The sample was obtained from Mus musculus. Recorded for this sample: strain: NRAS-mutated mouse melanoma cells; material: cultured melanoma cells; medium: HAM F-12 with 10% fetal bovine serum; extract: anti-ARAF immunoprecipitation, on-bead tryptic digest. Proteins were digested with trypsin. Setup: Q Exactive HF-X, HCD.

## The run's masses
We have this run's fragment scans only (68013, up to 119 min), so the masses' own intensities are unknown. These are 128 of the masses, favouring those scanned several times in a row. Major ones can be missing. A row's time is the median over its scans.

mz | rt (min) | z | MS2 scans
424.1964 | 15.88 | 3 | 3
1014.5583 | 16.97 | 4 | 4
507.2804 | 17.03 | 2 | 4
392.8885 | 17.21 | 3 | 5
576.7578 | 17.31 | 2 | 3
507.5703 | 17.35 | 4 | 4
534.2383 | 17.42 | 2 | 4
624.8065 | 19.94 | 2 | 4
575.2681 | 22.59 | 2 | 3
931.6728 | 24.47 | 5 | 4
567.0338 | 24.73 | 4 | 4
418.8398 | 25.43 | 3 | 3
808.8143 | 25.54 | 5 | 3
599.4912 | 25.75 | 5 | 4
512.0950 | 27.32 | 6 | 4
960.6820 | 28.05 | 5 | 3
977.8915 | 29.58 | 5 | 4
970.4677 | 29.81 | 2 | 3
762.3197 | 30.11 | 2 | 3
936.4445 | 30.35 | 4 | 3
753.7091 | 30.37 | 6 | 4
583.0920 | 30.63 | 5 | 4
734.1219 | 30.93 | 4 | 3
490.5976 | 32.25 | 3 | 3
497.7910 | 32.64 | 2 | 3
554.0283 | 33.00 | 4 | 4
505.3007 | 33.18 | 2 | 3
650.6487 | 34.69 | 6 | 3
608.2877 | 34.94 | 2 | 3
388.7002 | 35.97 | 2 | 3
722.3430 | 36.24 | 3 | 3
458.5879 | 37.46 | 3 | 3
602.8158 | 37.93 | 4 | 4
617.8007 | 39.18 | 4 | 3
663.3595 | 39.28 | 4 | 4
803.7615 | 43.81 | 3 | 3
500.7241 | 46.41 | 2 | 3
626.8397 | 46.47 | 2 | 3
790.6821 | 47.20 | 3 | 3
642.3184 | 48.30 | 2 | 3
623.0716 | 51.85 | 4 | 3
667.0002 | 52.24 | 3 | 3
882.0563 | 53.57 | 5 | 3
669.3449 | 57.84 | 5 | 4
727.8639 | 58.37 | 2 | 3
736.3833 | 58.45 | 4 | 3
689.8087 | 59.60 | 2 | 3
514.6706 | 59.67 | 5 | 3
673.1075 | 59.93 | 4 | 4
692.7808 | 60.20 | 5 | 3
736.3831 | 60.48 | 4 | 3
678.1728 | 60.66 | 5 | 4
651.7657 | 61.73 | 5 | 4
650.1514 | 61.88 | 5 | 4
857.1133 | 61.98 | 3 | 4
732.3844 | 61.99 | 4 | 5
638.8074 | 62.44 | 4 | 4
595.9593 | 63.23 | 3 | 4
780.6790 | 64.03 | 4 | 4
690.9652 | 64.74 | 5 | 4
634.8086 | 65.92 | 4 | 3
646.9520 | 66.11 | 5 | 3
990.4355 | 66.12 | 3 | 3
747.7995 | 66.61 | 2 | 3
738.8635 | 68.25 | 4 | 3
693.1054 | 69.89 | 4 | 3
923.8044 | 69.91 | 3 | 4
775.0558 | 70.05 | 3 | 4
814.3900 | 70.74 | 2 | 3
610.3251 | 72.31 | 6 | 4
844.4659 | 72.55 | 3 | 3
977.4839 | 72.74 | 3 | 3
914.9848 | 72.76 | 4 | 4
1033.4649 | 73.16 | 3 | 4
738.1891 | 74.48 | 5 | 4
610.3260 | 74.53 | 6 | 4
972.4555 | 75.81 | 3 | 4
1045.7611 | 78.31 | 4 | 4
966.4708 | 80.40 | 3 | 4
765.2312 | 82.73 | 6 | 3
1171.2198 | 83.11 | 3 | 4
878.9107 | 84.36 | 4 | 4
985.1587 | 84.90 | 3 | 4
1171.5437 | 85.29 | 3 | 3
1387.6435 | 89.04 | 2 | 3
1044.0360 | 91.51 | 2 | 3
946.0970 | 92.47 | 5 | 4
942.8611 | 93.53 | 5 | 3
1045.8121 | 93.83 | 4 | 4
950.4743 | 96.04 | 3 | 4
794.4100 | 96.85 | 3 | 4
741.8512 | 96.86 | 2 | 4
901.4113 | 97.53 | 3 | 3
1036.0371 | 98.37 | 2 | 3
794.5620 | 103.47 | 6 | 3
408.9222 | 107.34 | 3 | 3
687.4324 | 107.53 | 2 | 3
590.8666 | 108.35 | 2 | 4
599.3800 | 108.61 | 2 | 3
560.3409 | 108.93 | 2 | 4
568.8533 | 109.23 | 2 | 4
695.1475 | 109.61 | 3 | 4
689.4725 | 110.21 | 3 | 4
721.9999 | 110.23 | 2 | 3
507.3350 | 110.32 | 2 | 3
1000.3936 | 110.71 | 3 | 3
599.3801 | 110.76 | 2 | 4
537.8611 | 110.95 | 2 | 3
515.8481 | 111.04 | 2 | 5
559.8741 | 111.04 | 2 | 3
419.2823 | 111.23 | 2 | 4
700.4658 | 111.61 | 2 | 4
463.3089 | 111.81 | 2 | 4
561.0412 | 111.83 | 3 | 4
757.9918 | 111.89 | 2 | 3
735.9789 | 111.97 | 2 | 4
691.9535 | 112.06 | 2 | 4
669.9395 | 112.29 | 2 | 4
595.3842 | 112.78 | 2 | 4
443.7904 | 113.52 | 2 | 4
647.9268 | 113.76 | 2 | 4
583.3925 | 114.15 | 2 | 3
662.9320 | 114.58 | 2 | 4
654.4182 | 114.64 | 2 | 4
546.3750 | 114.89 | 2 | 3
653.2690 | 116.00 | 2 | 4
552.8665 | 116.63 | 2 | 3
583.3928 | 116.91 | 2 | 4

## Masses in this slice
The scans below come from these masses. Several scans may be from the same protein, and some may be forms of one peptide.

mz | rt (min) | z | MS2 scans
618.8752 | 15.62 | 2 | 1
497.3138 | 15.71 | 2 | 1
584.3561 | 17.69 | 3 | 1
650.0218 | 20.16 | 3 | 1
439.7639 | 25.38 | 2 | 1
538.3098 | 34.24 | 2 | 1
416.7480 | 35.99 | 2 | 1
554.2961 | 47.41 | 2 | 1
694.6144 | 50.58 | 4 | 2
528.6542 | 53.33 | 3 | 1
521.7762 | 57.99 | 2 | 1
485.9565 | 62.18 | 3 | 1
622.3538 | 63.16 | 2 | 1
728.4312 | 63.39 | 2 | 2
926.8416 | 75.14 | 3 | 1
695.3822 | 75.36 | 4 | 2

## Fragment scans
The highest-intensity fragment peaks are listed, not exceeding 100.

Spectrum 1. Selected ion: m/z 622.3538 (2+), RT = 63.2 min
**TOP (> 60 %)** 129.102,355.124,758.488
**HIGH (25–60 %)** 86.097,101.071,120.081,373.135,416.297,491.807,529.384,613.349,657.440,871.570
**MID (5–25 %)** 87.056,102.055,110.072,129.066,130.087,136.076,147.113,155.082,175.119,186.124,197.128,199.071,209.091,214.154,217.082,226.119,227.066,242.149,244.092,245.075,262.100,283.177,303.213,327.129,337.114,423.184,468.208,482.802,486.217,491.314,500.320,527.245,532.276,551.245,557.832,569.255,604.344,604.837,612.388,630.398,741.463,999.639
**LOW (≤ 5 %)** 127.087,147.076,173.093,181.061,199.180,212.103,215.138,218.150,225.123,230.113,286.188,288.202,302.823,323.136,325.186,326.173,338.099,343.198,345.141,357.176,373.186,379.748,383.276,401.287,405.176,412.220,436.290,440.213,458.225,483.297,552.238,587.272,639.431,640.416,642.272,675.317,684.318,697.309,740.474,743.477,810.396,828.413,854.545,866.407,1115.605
Interpretation: EDQLTQILRK
Probability correct: 0.99
Marked peaks: 86.097: immonium L/I | 101.071: immonium Q | 102.055: a1 | 129.102: y1-H2O | 130.087: y1-NH3 | 147.113: y1 | 197.128: internal LT-H2O | 212.103: internal TQ-H2O | 214.154: internal QL-CO | 215.138: internal LT | 217.082: a2 | 227.066: b2-H2O | 230.113: internal TQ | 242.149: internal QL | 244.092: internal DQ | 245.075: b2 | 286.188: y2-NH3 | 303.213: y2 | 325.186: internal QLT-H2O | 343.198: internal QLT | 345.141: a3 | 355.124: b3-H2O | 357.176: internal DQL | 373.135: b3 | 379.748: y6^2 | 383.276: internal ILR | 416.297: y3 | 436.290: y7^2 | 458.225: a4 | 468.208: b4-H2O | 486.217: b4 | 491.314: y8-H2O^2 | 491.807: y8-NH3^2 | 500.320: y8^2 | 529.384: y4 | 557.832: y9^2 | 569.255: b5-H2O | 587.272: b5 | 613.349: precursor-H2O^2 | 640.416: y5-NH3 | 657.440: y5 | 697.309: b6-H2O | 740.474: y6-H2O | 741.463: y6-NH3 | 758.488: y6 | 810.396: b7-H2O | 828.413: b7 | 854.545: y7-NH3 | 871.570: y7 | 999.639: y8

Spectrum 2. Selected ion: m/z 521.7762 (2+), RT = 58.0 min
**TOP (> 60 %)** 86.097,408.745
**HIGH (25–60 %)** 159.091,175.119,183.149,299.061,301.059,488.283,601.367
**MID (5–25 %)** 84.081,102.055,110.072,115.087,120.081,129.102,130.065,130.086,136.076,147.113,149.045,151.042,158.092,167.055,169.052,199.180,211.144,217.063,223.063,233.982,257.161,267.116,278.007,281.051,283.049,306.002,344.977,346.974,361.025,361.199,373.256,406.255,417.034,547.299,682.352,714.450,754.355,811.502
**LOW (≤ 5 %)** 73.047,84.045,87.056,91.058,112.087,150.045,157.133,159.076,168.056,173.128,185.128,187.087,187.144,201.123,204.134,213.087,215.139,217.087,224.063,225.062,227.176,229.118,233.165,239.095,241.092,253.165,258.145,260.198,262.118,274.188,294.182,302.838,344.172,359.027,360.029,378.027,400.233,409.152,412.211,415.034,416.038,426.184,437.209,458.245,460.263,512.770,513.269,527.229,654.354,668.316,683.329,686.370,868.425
Interpretation: [Gln->pyro-Glu]-QDIRSVWR
Probability correct: 0.98
Marked peaks: 84.045: a1 | 86.097: immonium L/I | 112.087: immonium R-NH3 | 158.092: y1-NH3 | 159.091: immonium W | 175.119: y1 | 344.172: y2-NH3 | 361.199: y2 | 400.233: y6-NH3^2 | 408.745: y6^2 | 460.263: y3 | 512.770: precursor-H2O^2 | 513.269: precursor-H2O^2 isotope | 547.299: y4 | 654.354: a6 | 682.352: b6 | 686.370: y5-NH3 | 868.425: b7

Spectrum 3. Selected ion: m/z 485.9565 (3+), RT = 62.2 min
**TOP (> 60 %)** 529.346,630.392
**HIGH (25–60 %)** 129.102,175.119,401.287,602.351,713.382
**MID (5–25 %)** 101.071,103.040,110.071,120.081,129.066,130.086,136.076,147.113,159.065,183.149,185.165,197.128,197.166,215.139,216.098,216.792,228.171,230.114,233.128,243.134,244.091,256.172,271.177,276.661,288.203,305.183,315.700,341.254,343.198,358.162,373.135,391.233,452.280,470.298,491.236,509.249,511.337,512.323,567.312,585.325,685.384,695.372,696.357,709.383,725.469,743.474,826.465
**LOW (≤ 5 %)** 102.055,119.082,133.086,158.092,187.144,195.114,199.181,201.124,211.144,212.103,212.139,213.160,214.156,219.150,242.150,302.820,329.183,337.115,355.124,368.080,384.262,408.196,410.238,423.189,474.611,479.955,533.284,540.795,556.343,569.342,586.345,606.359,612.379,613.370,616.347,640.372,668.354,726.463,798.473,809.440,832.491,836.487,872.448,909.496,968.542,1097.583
Interpretation: KVLEDQLTQILR
Probability correct: 0.99
Marked peaks: 101.071: immonium Q | 102.055: immonium E | 158.092: y1-NH3 | 175.119: y1 | 185.165: internal VL-CO | 187.144: internal LT-CO | 197.128: internal LT-H2O | 211.144: b2-NH3 | 212.103: internal TQ-H2O | 213.160: internal VL | 214.156: internal QL-CO | 215.139: internal LT | 216.098: internal DQ-CO | 228.171: b2 | 230.114: internal TQ | 242.150: internal QL | 243.134: internal LE | 244.091: internal DQ | 271.177: y2-NH3 | 288.203: y2 | 315.700: y5^2 | 341.254: b3 | 343.198: internal QLT | 355.124: internal EDQ-H2O | 358.162: internal LED | 373.135: internal EDQ | 384.262: y3-NH3 | 401.287: y3 | 470.298: b4 | 479.955: precursor-H2O^3 | 511.337: y4-H2O | 512.323: y4-NH3 | 529.346: y4 | 567.312: b5-H2O | 585.325: b5 | 612.379: y5-H2O | 613.370: y5-NH3 | 630.392: y5 | 685.384: a6 | 695.372: b6-H2O | 696.357: b6-NH3 | 713.382: b6 | 725.469: y6-H2O | 743.474: y6 | 798.473: a7 | 809.440: b7-NH3 | 826.465: b7 | 909.496: b8-H2O
Looks chimeric with: HGVNTISQIIPFK (3+), giving 147.113: y1 | 391.233: y3 | 408.196: b4 | 509.249: b5 | 832.491: y7

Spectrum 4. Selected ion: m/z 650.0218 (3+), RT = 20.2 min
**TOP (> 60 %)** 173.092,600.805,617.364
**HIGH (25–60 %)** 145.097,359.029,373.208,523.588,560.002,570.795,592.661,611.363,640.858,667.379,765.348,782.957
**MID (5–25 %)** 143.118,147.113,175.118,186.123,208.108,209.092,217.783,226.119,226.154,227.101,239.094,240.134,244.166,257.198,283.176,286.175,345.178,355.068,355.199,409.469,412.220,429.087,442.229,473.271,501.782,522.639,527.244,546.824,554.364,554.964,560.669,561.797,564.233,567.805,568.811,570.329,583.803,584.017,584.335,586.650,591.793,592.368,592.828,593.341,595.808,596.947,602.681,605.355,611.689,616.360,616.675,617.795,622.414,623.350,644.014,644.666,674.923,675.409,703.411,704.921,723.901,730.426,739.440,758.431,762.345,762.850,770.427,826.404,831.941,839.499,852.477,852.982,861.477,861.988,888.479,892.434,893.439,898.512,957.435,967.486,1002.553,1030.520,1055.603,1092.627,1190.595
Interpretation: TALSEKKPTVKPKS[Phospho]PEK
Probability correct: 0.98
Marked peaks: 145.097: a2 | 147.113: y1 | 173.092: b2 | 209.092: internal PE-H2O | 226.154: internal KP | 227.101: internal PE | 286.175: b3 | 355.199: b4-H2O | 373.208: b4 | 442.229: y4-H3PO4 | 473.271: internal SEKK | 546.824: y10-H3PO4^2 | 554.964: y14^3 | 570.329: y5-H3PO4 | 595.808: y10^2 | 617.364: precursor-H3PO4^3 | 644.014: precursor-H2O^3 | 667.379: y6-H3PO4 | 674.923: y12-H3PO4^2 | 704.921: b13^2 | 723.901: y12^2 | 739.440: b14-H3PO4^2 | 758.431: b7 | 765.348: y6 | 782.957: y14-H3PO4^2 | 831.941: y14^2 | 839.499: y15-H3PO4^2 | 852.477: b16-H3PO4^2 | 852.982: b16-H3PO4^2 isotope | 888.479: y15^2 | 893.439: y7 | 1055.603: b10 | 1092.627: y10-H3PO4 | 1190.595: y10

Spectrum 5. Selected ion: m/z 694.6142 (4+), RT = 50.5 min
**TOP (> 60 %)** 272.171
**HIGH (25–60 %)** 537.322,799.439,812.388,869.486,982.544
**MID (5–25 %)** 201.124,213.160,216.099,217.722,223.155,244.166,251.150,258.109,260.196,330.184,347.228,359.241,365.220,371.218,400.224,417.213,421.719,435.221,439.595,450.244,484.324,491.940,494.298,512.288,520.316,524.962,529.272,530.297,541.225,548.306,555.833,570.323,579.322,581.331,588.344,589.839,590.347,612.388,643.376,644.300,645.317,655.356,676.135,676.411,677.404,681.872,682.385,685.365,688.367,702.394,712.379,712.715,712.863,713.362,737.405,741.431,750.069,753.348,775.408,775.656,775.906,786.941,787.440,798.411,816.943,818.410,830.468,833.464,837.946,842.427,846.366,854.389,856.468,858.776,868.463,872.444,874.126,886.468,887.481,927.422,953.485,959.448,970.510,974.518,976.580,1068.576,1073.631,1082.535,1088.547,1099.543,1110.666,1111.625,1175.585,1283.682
Interpretation: HLAITPARLHPHEVYLDPADAADPR
Probability correct: 0.90
Marked peaks: 223.155: a2 | 251.150: b2 | 258.109: internal ADA | 272.171: y2 | 491.940: b13^3 | 524.962: b14^3 | 529.272: y5 | 541.225: internal PADAAD | 555.833: b10^2 | 579.322: b15^3 | 644.300: y6 | 655.356: b17^3 | 737.405: b13^2 | 786.941: b14^2 | 787.440: b14^2 isotope | 812.388: y8 | 842.427: y23^3 | 868.463: b15^2 | 927.422: y9 | 1110.666: b10
Looks chimeric with: IRTLQEQLENGPNTQLAR (3+), giving 359.241: y3 | 484.324: b4 | 588.344: y5 | 702.394: y6 | 799.439: y7 | 856.468: y8 | 869.486: b7 | 970.510: y9 | 1099.543: y10

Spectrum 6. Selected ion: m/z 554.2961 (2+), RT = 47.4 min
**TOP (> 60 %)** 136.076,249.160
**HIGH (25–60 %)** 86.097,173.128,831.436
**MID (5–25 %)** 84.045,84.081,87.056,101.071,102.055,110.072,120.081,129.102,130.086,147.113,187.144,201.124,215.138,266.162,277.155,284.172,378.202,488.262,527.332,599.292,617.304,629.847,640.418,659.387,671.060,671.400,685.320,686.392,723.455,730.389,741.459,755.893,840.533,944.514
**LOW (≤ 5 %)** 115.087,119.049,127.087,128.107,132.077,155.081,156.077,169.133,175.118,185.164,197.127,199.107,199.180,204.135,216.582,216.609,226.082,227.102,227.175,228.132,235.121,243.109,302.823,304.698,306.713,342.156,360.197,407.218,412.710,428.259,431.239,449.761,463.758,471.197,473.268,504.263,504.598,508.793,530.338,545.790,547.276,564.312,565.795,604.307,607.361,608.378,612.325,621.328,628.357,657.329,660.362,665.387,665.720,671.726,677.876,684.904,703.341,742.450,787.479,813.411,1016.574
Interpretation: YLTLEGFHK
Probability correct: 0.99
Marked peaks: 84.045: immonium E-H2O | 84.081: immonium K-NH3 | 86.097: immonium L/I | 102.055: immonium E | 110.072: immonium H | 120.081: immonium F | 129.102: y1-H2O | 130.086: y1-NH3 | 136.076: immonium Y | 147.113: y1 | 187.144: internal LT-CO | 197.127: internal LT-H2O | 215.138: internal LT | 249.160: a2 | 266.162: y2-H2O | 277.155: b2 | 284.172: y2 | 342.156: internal GFH | 378.202: b3 | 407.218: y7-H2O^2 | 431.239: y3 | 463.758: y8-H2O^2 | 471.197: internal EGFH | 488.262: y4 | 599.292: y5-H2O | 617.304: y5 | 730.389: y6 | 831.436: y7 | 944.514: y8

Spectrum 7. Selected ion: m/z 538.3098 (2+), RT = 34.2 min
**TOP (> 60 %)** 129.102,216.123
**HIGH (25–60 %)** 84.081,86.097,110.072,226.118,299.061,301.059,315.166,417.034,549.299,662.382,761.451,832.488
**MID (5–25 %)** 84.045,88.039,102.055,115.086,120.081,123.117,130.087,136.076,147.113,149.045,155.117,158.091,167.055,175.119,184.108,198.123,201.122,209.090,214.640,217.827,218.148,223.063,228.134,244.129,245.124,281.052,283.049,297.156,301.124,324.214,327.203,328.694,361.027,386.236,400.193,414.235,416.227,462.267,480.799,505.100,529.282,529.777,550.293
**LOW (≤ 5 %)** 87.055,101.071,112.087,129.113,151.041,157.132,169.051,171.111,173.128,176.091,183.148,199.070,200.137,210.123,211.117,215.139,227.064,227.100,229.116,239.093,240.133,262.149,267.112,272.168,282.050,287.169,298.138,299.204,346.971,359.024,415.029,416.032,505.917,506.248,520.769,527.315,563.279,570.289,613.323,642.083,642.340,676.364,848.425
Interpretation: DKAVLSSLSR
Probability correct: 0.99
Marked peaks: 84.081: immonium K-NH3 | 86.097: immonium L/I | 88.039: a1 | 112.087: immonium R-NH3 | 129.113: immonium R | 158.091: y1-NH3 | 175.119: y1 | 226.118: b2-H2O | 227.100: b2-NH3 | 244.129: b2 | 245.124: y2-NH3 | 262.149: y2 | 287.169: a3 | 297.156: b3-H2O | 298.138: b3-NH3 | 315.166: b3 | 414.235: b4 | 462.267: y4 | 480.799: y9^2 | 527.315: b5 | 549.299: y5 | 662.382: y6 | 761.451: y7 | 832.488: y8

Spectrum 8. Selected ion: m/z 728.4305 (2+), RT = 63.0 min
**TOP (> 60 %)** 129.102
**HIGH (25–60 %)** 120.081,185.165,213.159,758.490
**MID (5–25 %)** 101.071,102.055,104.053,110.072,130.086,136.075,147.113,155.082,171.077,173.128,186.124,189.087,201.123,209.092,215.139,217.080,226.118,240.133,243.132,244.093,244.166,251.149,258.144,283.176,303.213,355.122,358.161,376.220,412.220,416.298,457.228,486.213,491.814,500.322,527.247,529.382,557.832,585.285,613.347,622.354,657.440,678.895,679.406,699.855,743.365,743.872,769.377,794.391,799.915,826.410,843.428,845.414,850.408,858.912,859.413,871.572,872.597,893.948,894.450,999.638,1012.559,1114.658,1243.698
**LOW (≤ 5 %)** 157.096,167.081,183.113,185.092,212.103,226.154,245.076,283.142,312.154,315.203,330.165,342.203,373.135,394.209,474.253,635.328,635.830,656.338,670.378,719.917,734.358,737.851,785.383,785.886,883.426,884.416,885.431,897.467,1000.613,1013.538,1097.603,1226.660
Relative to scan 1, the neutral mass is about 212.15 Da heavier. Recurring here: scan 1's y3, y4, y5, y6, y7, y8, y8^2 and y9^2. Shifted by that mass: that scan's b2 to 457.228 (b4 here), b3 to 585.285 (b5 here).
Interpretation: VLEDQLTQILRK
Probability correct: 0.99
Marked peaks: 101.071: immonium Q | 102.055: immonium E | 129.102: y1-H2O | 130.086: y1-NH3 | 147.113: y1 | 185.165: a2 | 213.159: b2 | 303.213: y2 | 342.203: b3 | 355.122: internal EDQ-H2O | 358.161: internal LED | 373.135: internal EDQ | 416.298: y3 | 457.228: b4 | 500.322: y8^2 | 529.382: y4 | 557.832: y9^2 | 585.285: b5 | 613.347: y10-H2O^2 | 622.354: y10^2 | 657.440: y5 | 670.378: y11-NH3^2 | 678.895: y11^2 | 719.917: precursor-NH3^2 | 758.490: y6 | 871.572: y7 | 999.638: y8 | 1114.658: y9 | 1243.698: y10

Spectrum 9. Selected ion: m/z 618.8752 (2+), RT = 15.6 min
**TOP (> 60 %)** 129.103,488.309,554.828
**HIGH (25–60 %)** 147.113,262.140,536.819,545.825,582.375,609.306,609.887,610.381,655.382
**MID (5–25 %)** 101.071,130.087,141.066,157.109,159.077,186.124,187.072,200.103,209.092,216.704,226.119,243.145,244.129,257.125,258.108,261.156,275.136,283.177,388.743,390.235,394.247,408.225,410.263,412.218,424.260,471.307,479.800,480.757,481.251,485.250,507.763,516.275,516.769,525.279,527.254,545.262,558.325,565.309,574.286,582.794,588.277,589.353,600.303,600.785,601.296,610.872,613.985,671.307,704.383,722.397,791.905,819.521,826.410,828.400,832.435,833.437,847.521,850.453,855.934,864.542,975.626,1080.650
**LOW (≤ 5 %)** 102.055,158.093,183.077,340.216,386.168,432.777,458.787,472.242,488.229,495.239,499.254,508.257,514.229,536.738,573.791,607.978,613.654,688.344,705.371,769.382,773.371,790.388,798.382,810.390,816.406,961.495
Interpretation: RPVTKPPAKDK
Probability correct: 0.99
Marked peaks: 129.103: y1-H2O | 130.087: y1-NH3 | 147.113: y1 | 244.129: y2-H2O | 262.140: y2 | 283.177: b5-NH3^2 | 340.216: b6^2 | 388.743: b7^2 | 390.235: y3 | 394.247: internal KPPA | 412.218: internal PAKD | 424.260: b8^2 | 479.800: b9-NH3^2 | 488.309: b9^2 | 536.819: b10-H2O^2 | 545.825: b10^2 | 558.325: y5 | 582.375: b5 | 655.382: y6 | 819.521: a8 | 847.521: b8 | 975.626: b9 | 1080.650: y10

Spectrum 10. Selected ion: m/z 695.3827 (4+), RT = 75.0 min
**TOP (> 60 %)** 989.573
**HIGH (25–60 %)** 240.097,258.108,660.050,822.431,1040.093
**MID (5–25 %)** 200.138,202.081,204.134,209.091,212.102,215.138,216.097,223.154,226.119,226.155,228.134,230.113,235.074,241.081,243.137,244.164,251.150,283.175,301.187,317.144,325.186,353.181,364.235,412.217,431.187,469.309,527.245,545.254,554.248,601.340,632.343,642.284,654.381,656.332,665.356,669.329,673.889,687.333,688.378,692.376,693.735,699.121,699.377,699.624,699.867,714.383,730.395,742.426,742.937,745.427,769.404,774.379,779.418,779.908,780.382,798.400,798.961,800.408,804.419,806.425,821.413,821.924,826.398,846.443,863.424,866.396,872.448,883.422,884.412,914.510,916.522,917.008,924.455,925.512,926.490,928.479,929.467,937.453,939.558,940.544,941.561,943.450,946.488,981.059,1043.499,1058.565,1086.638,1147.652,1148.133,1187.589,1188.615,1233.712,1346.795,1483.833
Interpretation: EQINSQTPGNLLHLFFTNVRPPKK
Probability correct: 0.90
Marked peaks: 230.113: a2 | 240.097: b2-H2O | 241.081: b2-NH3 | 258.108: b2 | 317.144: internal SQT | 353.181: b3-H2O | 364.235: internal LLH | 431.187: internal NSQT | 469.309: y4 | 554.248: b5-H2O | 660.050: y17^3 | 673.889: y11^2 | 693.735: y18^3 | 742.426: y12^2 | 798.961: y13^2 | 937.453: b9-H2O | 939.558: y8 | 981.059: y17-NH3^2 | 989.573: y17^2 | 1040.093: y18^2 | 1086.638: y9 | 1147.652: y20^2 | 1233.712: y10 | 1346.795: y11 | 1483.833: y12

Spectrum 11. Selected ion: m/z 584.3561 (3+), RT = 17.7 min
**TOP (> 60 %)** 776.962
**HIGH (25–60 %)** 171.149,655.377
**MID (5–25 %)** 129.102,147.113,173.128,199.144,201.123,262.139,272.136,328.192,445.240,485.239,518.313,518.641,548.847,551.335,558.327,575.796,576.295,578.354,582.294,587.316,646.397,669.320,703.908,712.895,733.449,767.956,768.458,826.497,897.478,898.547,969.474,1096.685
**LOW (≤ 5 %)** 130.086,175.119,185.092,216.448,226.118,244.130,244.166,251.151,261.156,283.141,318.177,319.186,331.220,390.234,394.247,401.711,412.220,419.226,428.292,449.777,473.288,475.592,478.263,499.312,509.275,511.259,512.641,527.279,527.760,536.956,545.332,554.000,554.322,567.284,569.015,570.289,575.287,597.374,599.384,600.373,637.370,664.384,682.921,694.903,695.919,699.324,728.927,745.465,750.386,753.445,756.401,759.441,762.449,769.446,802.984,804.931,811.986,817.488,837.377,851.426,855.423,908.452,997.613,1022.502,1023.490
Against scan 9, this peptide measures about 514.31 Da heavier. The peaks in common include that scan's y1, y2, y3, y5 and y6. Shifted by that mass, divided by the ion's charge: that scan's b5 to 1096.685 (b10 here), b6^2 to 597.374 (b11^2 here), b9^2 to 745.465 (b14^2 here), b10^2 to 802.984 (b15^2 here).
Interpretation: VVSTKRPVTKPPAKDK
Probability correct: 0.99
Marked peaks: 129.102: y1-H2O | 130.086: y1-NH3 | 147.113: y1 | 171.149: a2 | 173.128: internal VT-CO | 199.144: b2 | 201.123: internal VT | 244.130: y2-H2O | 262.139: y2 | 319.186: y6-H2O^2 | 328.192: y6^2 | 390.234: y3 | 394.247: internal KPPA | 412.220: internal PAKD | 509.275: internal PPAKD | 518.313: y14^3 | 548.847: b10^2 | 551.335: y15^3 | 558.327: y5 | 578.354: precursor-H2O^3 | 597.374: b11^2 | 637.370: y6-H2O | 655.377: y6 | 682.921: y12^2 | 733.449: y13^2 | 745.465: b14^2 | 767.956: y14-H2O^2 | 768.458: y14-H2O^2 isotope | 776.962: y14^2 | 802.984: b15^2 | 817.488: y15-H2O^2 | 826.497: y15^2 | 1096.685: b10

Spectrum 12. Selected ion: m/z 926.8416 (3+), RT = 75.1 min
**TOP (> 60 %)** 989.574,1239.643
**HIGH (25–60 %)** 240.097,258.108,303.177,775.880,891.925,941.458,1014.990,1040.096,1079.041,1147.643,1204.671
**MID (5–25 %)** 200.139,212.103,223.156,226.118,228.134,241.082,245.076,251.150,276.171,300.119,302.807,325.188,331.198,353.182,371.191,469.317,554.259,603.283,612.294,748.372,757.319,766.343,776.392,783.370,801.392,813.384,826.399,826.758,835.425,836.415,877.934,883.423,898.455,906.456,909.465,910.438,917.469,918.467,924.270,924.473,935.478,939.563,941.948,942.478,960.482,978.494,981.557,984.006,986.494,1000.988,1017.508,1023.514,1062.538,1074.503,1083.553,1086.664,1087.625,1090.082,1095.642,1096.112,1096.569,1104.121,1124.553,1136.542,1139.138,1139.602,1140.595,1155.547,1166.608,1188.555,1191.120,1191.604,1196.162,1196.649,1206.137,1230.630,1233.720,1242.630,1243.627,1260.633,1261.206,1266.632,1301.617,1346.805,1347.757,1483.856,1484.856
The same neutral mass as scan 10, in a different charge state and at about the same time. The peaks in common include that scan's y4, y8, y10, y11, y12, y17^2, y18^2 and y20^2.
Interpretation: EQINSQTPGNLLHLFFTNVRPPKK
Probability correct: 0.90
Marked peaks: 240.097: b2-H2O | 241.082: b2-NH3 | 258.108: b2 | 353.182: b3-H2O | 371.191: b3 | 469.317: y4 | 554.259: b5-H2O | 783.370: b7-H2O | 939.563: y8 | 989.574: y17^2 | 1040.096: y18^2 | 1104.121: y19^2 | 1139.138: y20-NH3^2 | 1147.643: y20^2 | 1196.162: y21-NH3^2 | 1204.671: y21^2 | 1233.720: y10 | 1243.627: b22-H2O^2 | 1261.206: y22^2 | 1346.805: y11 | 1483.856: y12 | 1484.856: y12 isotope

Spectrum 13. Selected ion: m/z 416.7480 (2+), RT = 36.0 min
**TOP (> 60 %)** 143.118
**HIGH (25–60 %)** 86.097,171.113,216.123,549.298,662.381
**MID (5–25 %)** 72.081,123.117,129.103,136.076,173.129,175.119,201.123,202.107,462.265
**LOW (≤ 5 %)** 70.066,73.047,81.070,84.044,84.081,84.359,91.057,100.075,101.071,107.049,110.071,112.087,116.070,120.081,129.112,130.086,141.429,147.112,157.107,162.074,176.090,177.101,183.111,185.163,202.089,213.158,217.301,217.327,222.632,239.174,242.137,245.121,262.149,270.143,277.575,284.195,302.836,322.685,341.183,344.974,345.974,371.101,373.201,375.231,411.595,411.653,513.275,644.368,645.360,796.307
Compared with scan 7, this peptide measures about 243.12 Da lighter. The peaks in common include that scan's y1, y2, y4, y5 and y6. Shifted by that mass: scan 7's b4 to 171.113 (b2 here), b5 to 284.195 (b3 here).
Interpretation: AVLSSLSR
Probability correct: 0.99
Marked peaks: 72.081: immonium V | 86.097: immonium L/I | 112.087: immonium R-NH3 | 129.112: immonium R | 143.118: a2 | 157.107: y1-H2O | 171.113: b2 | 173.129: internal LS-CO | 175.119: y1 | 183.111: internal LS-H2O | 185.163: internal VL-CO | 201.123: internal LS | 213.158: internal VL | 222.632: y4-H2O^2 | 245.121: y2-NH3 | 262.149: y2 | 284.195: b3 | 322.685: y6-H2O^2 | 375.231: y3 | 462.265: y4 | 549.298: y5 | 644.368: y6-H2O | 645.360: y6-NH3 | 662.381: y6

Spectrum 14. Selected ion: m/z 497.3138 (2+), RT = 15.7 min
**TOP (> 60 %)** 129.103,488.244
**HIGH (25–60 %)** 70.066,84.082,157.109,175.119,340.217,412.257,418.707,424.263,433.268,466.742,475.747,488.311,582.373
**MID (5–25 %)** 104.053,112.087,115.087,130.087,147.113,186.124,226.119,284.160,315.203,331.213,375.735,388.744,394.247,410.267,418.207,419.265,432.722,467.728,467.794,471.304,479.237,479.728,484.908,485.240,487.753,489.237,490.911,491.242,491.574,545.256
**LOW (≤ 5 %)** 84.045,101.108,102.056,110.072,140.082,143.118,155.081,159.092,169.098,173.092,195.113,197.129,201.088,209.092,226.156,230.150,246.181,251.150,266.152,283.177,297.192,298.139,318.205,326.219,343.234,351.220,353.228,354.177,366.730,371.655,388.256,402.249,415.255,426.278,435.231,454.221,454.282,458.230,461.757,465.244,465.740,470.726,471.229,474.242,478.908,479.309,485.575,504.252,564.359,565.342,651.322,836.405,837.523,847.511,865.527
Compared with scan 9, the neutral mass is about 243.12 Da lighter. Recurring here: scan 9's b5, b6^2, b7^2, b8, b8^2 and y1. Shifted by that mass: scan 9's y5 to 315.203 (y3 here), y6 to 412.257 (y4 here), y10 to 837.523 (y8 here).
Interpretation: RPVTKPPAK
Probability correct: 0.99
Marked peaks: 70.066: immonium P | 84.082: immonium K-NH3 | 101.108: immonium K | 112.087: immonium R-NH3 | 129.103: y1-H2O | 130.087: y1-NH3 | 147.113: y1 | 266.152: internal PPA | 283.177: b5-NH3^2 | 297.192: y3-H2O | 315.203: y3 | 331.213: b6-H2O^2 | 340.217: b6^2 | 353.228: b3 | 388.744: b7^2 | 394.247: y4-H2O | 412.257: y4 | 415.255: b8-H2O^2 | 419.265: y8^2 | 424.263: b8^2 | 454.282: b4 | 488.311: precursor-H2O^2 | 564.359: b5-H2O | 565.342: b5-NH3 | 582.373: b5 | 837.523: y8 | 847.511: b8

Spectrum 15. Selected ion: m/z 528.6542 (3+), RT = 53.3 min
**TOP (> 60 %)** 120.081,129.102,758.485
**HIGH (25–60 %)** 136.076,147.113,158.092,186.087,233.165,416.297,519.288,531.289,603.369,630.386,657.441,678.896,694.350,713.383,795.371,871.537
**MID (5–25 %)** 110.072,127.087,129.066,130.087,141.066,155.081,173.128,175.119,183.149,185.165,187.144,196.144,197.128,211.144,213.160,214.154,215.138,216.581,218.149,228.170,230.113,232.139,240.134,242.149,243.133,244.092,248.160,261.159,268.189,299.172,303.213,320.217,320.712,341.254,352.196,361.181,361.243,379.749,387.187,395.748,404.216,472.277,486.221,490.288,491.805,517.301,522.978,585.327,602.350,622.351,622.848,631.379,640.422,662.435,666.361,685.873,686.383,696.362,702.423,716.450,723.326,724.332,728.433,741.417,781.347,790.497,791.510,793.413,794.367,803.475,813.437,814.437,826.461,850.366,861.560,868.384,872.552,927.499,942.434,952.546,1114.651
Relative to scan 3, this peptide measures about 128.09 Da heavier. Recurring here: scan 3's b2, b3, b5, b6 and b7. Moved by the same mass, divided by the ion's charge: scan 3's y1 to 303.213 (y2 here), y2 to 416.297 (y3 here), y4 to 657.441 (y5 here), y5 to 758.485 (y6 here), y5^2 to 379.749 (y6^2 here).
Interpretation: KVLEDQLTQILRK
Probability correct: 0.99
Marked peaks: 129.102: y1-H2O | 130.087: y1-NH3 | 147.113: y1 | 211.144: b2-NH3 | 228.170: b2 | 303.213: y2 | 320.712: y5-NH3^2 | 341.254: b3 | 379.749: y6^2 | 416.297: y3 | 486.221: internal LEDQ | 491.805: y8-NH3^2 | 519.288: b9-H2O^2 | 522.978: precursor-NH3^3 | 585.327: b5 | 622.351: y10^2 | 622.848: y10^2 isotope | 640.422: y5-NH3 | 657.441: y5 | 678.896: y11^2 | 696.362: b6-NH3 | 713.383: b6 | 728.433: y12^2 | 758.485: y6 | 826.461: b7 | 927.499: b8 | 1114.651: y9
Looks chimeric with: TLHQGEDSLLELTK (3+), giving 215.138: b2 | 248.160: y2 | 352.196: b3 | 361.243: y3 | 490.288: y4 | 603.369: y5 | 716.450: y6 | 781.347: b7

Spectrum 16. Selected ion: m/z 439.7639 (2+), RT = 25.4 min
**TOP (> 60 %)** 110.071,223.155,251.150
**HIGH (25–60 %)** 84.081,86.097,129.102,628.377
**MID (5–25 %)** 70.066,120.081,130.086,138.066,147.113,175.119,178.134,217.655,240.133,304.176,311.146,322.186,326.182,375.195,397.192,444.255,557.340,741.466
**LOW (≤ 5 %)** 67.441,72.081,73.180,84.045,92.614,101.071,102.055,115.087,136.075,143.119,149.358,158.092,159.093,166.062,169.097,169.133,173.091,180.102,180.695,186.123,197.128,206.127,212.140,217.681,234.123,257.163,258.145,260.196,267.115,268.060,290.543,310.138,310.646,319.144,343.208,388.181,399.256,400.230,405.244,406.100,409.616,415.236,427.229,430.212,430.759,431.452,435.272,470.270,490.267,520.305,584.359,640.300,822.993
Interpretation: HLAITPAR
Probability correct: 0.99
Marked peaks: 70.066: immonium P | 86.097: immonium L/I | 110.071: immonium H | 158.092: y1-NH3 | 169.097: internal PA | 175.119: y1 | 223.155: a2 | 251.150: b2 | 304.176: b3-H2O | 322.186: b3 | 326.182: y3-NH3 | 343.208: y3 | 399.256: internal LAIT | 427.229: y4-NH3 | 430.759: precursor-H2O^2 | 435.272: b4 | 444.255: y4 | 557.340: y5 | 628.377: y6 | 741.466: y7

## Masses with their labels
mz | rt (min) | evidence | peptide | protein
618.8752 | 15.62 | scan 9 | RPVTKPPAKDK | Hectd4
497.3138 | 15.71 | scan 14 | RPVTKPPAK | Hectd4
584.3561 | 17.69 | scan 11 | VVSTKRPVTKPPAKDK | Hectd4
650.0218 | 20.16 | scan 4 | TALSEKKPTVKPKS[Phospho]PEK | Hectd4
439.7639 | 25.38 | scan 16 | HLAITPAR | Hectd4
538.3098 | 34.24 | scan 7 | DKAVLSSLSR | Hectd4
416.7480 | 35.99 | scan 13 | AVLSSLSR | Hectd4
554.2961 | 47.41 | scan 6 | YLTLEGFHK | Hectd4
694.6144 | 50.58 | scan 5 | HLAITPARLHPHEVYLDPADAADPR | Hectd4
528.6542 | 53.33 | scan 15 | KVLEDQLTQILRK | Hectd4
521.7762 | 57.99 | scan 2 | [Gln->pyro-Glu]-QDIRSVWR | Hectd4
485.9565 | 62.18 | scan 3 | KVLEDQLTQILR | Hectd4
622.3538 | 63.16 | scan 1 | EDQLTQILRK | Hectd4
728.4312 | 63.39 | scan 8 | VLEDQLTQILRK | Hectd4
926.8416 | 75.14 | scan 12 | EQINSQTPGNLLHLFFTNVRPPKK | Hectd4
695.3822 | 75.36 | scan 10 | EQINSQTPGNLLHLFFTNVRPPKK | Hectd4

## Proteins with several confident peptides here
- Scans 1, 2, 3, 4, 5, 6, 7, 8, 9, 10, 11, 12, 13, 14, 15 and 16: 15 peptides of HECT domain E3 ubiquitin protein ligase 4 (Hectd4, E9Q2E4). These scans cover residues 3707-3742, 3767-3807, 3830-3838, 3846-3853 and 3900-3924 of its 4418 residues.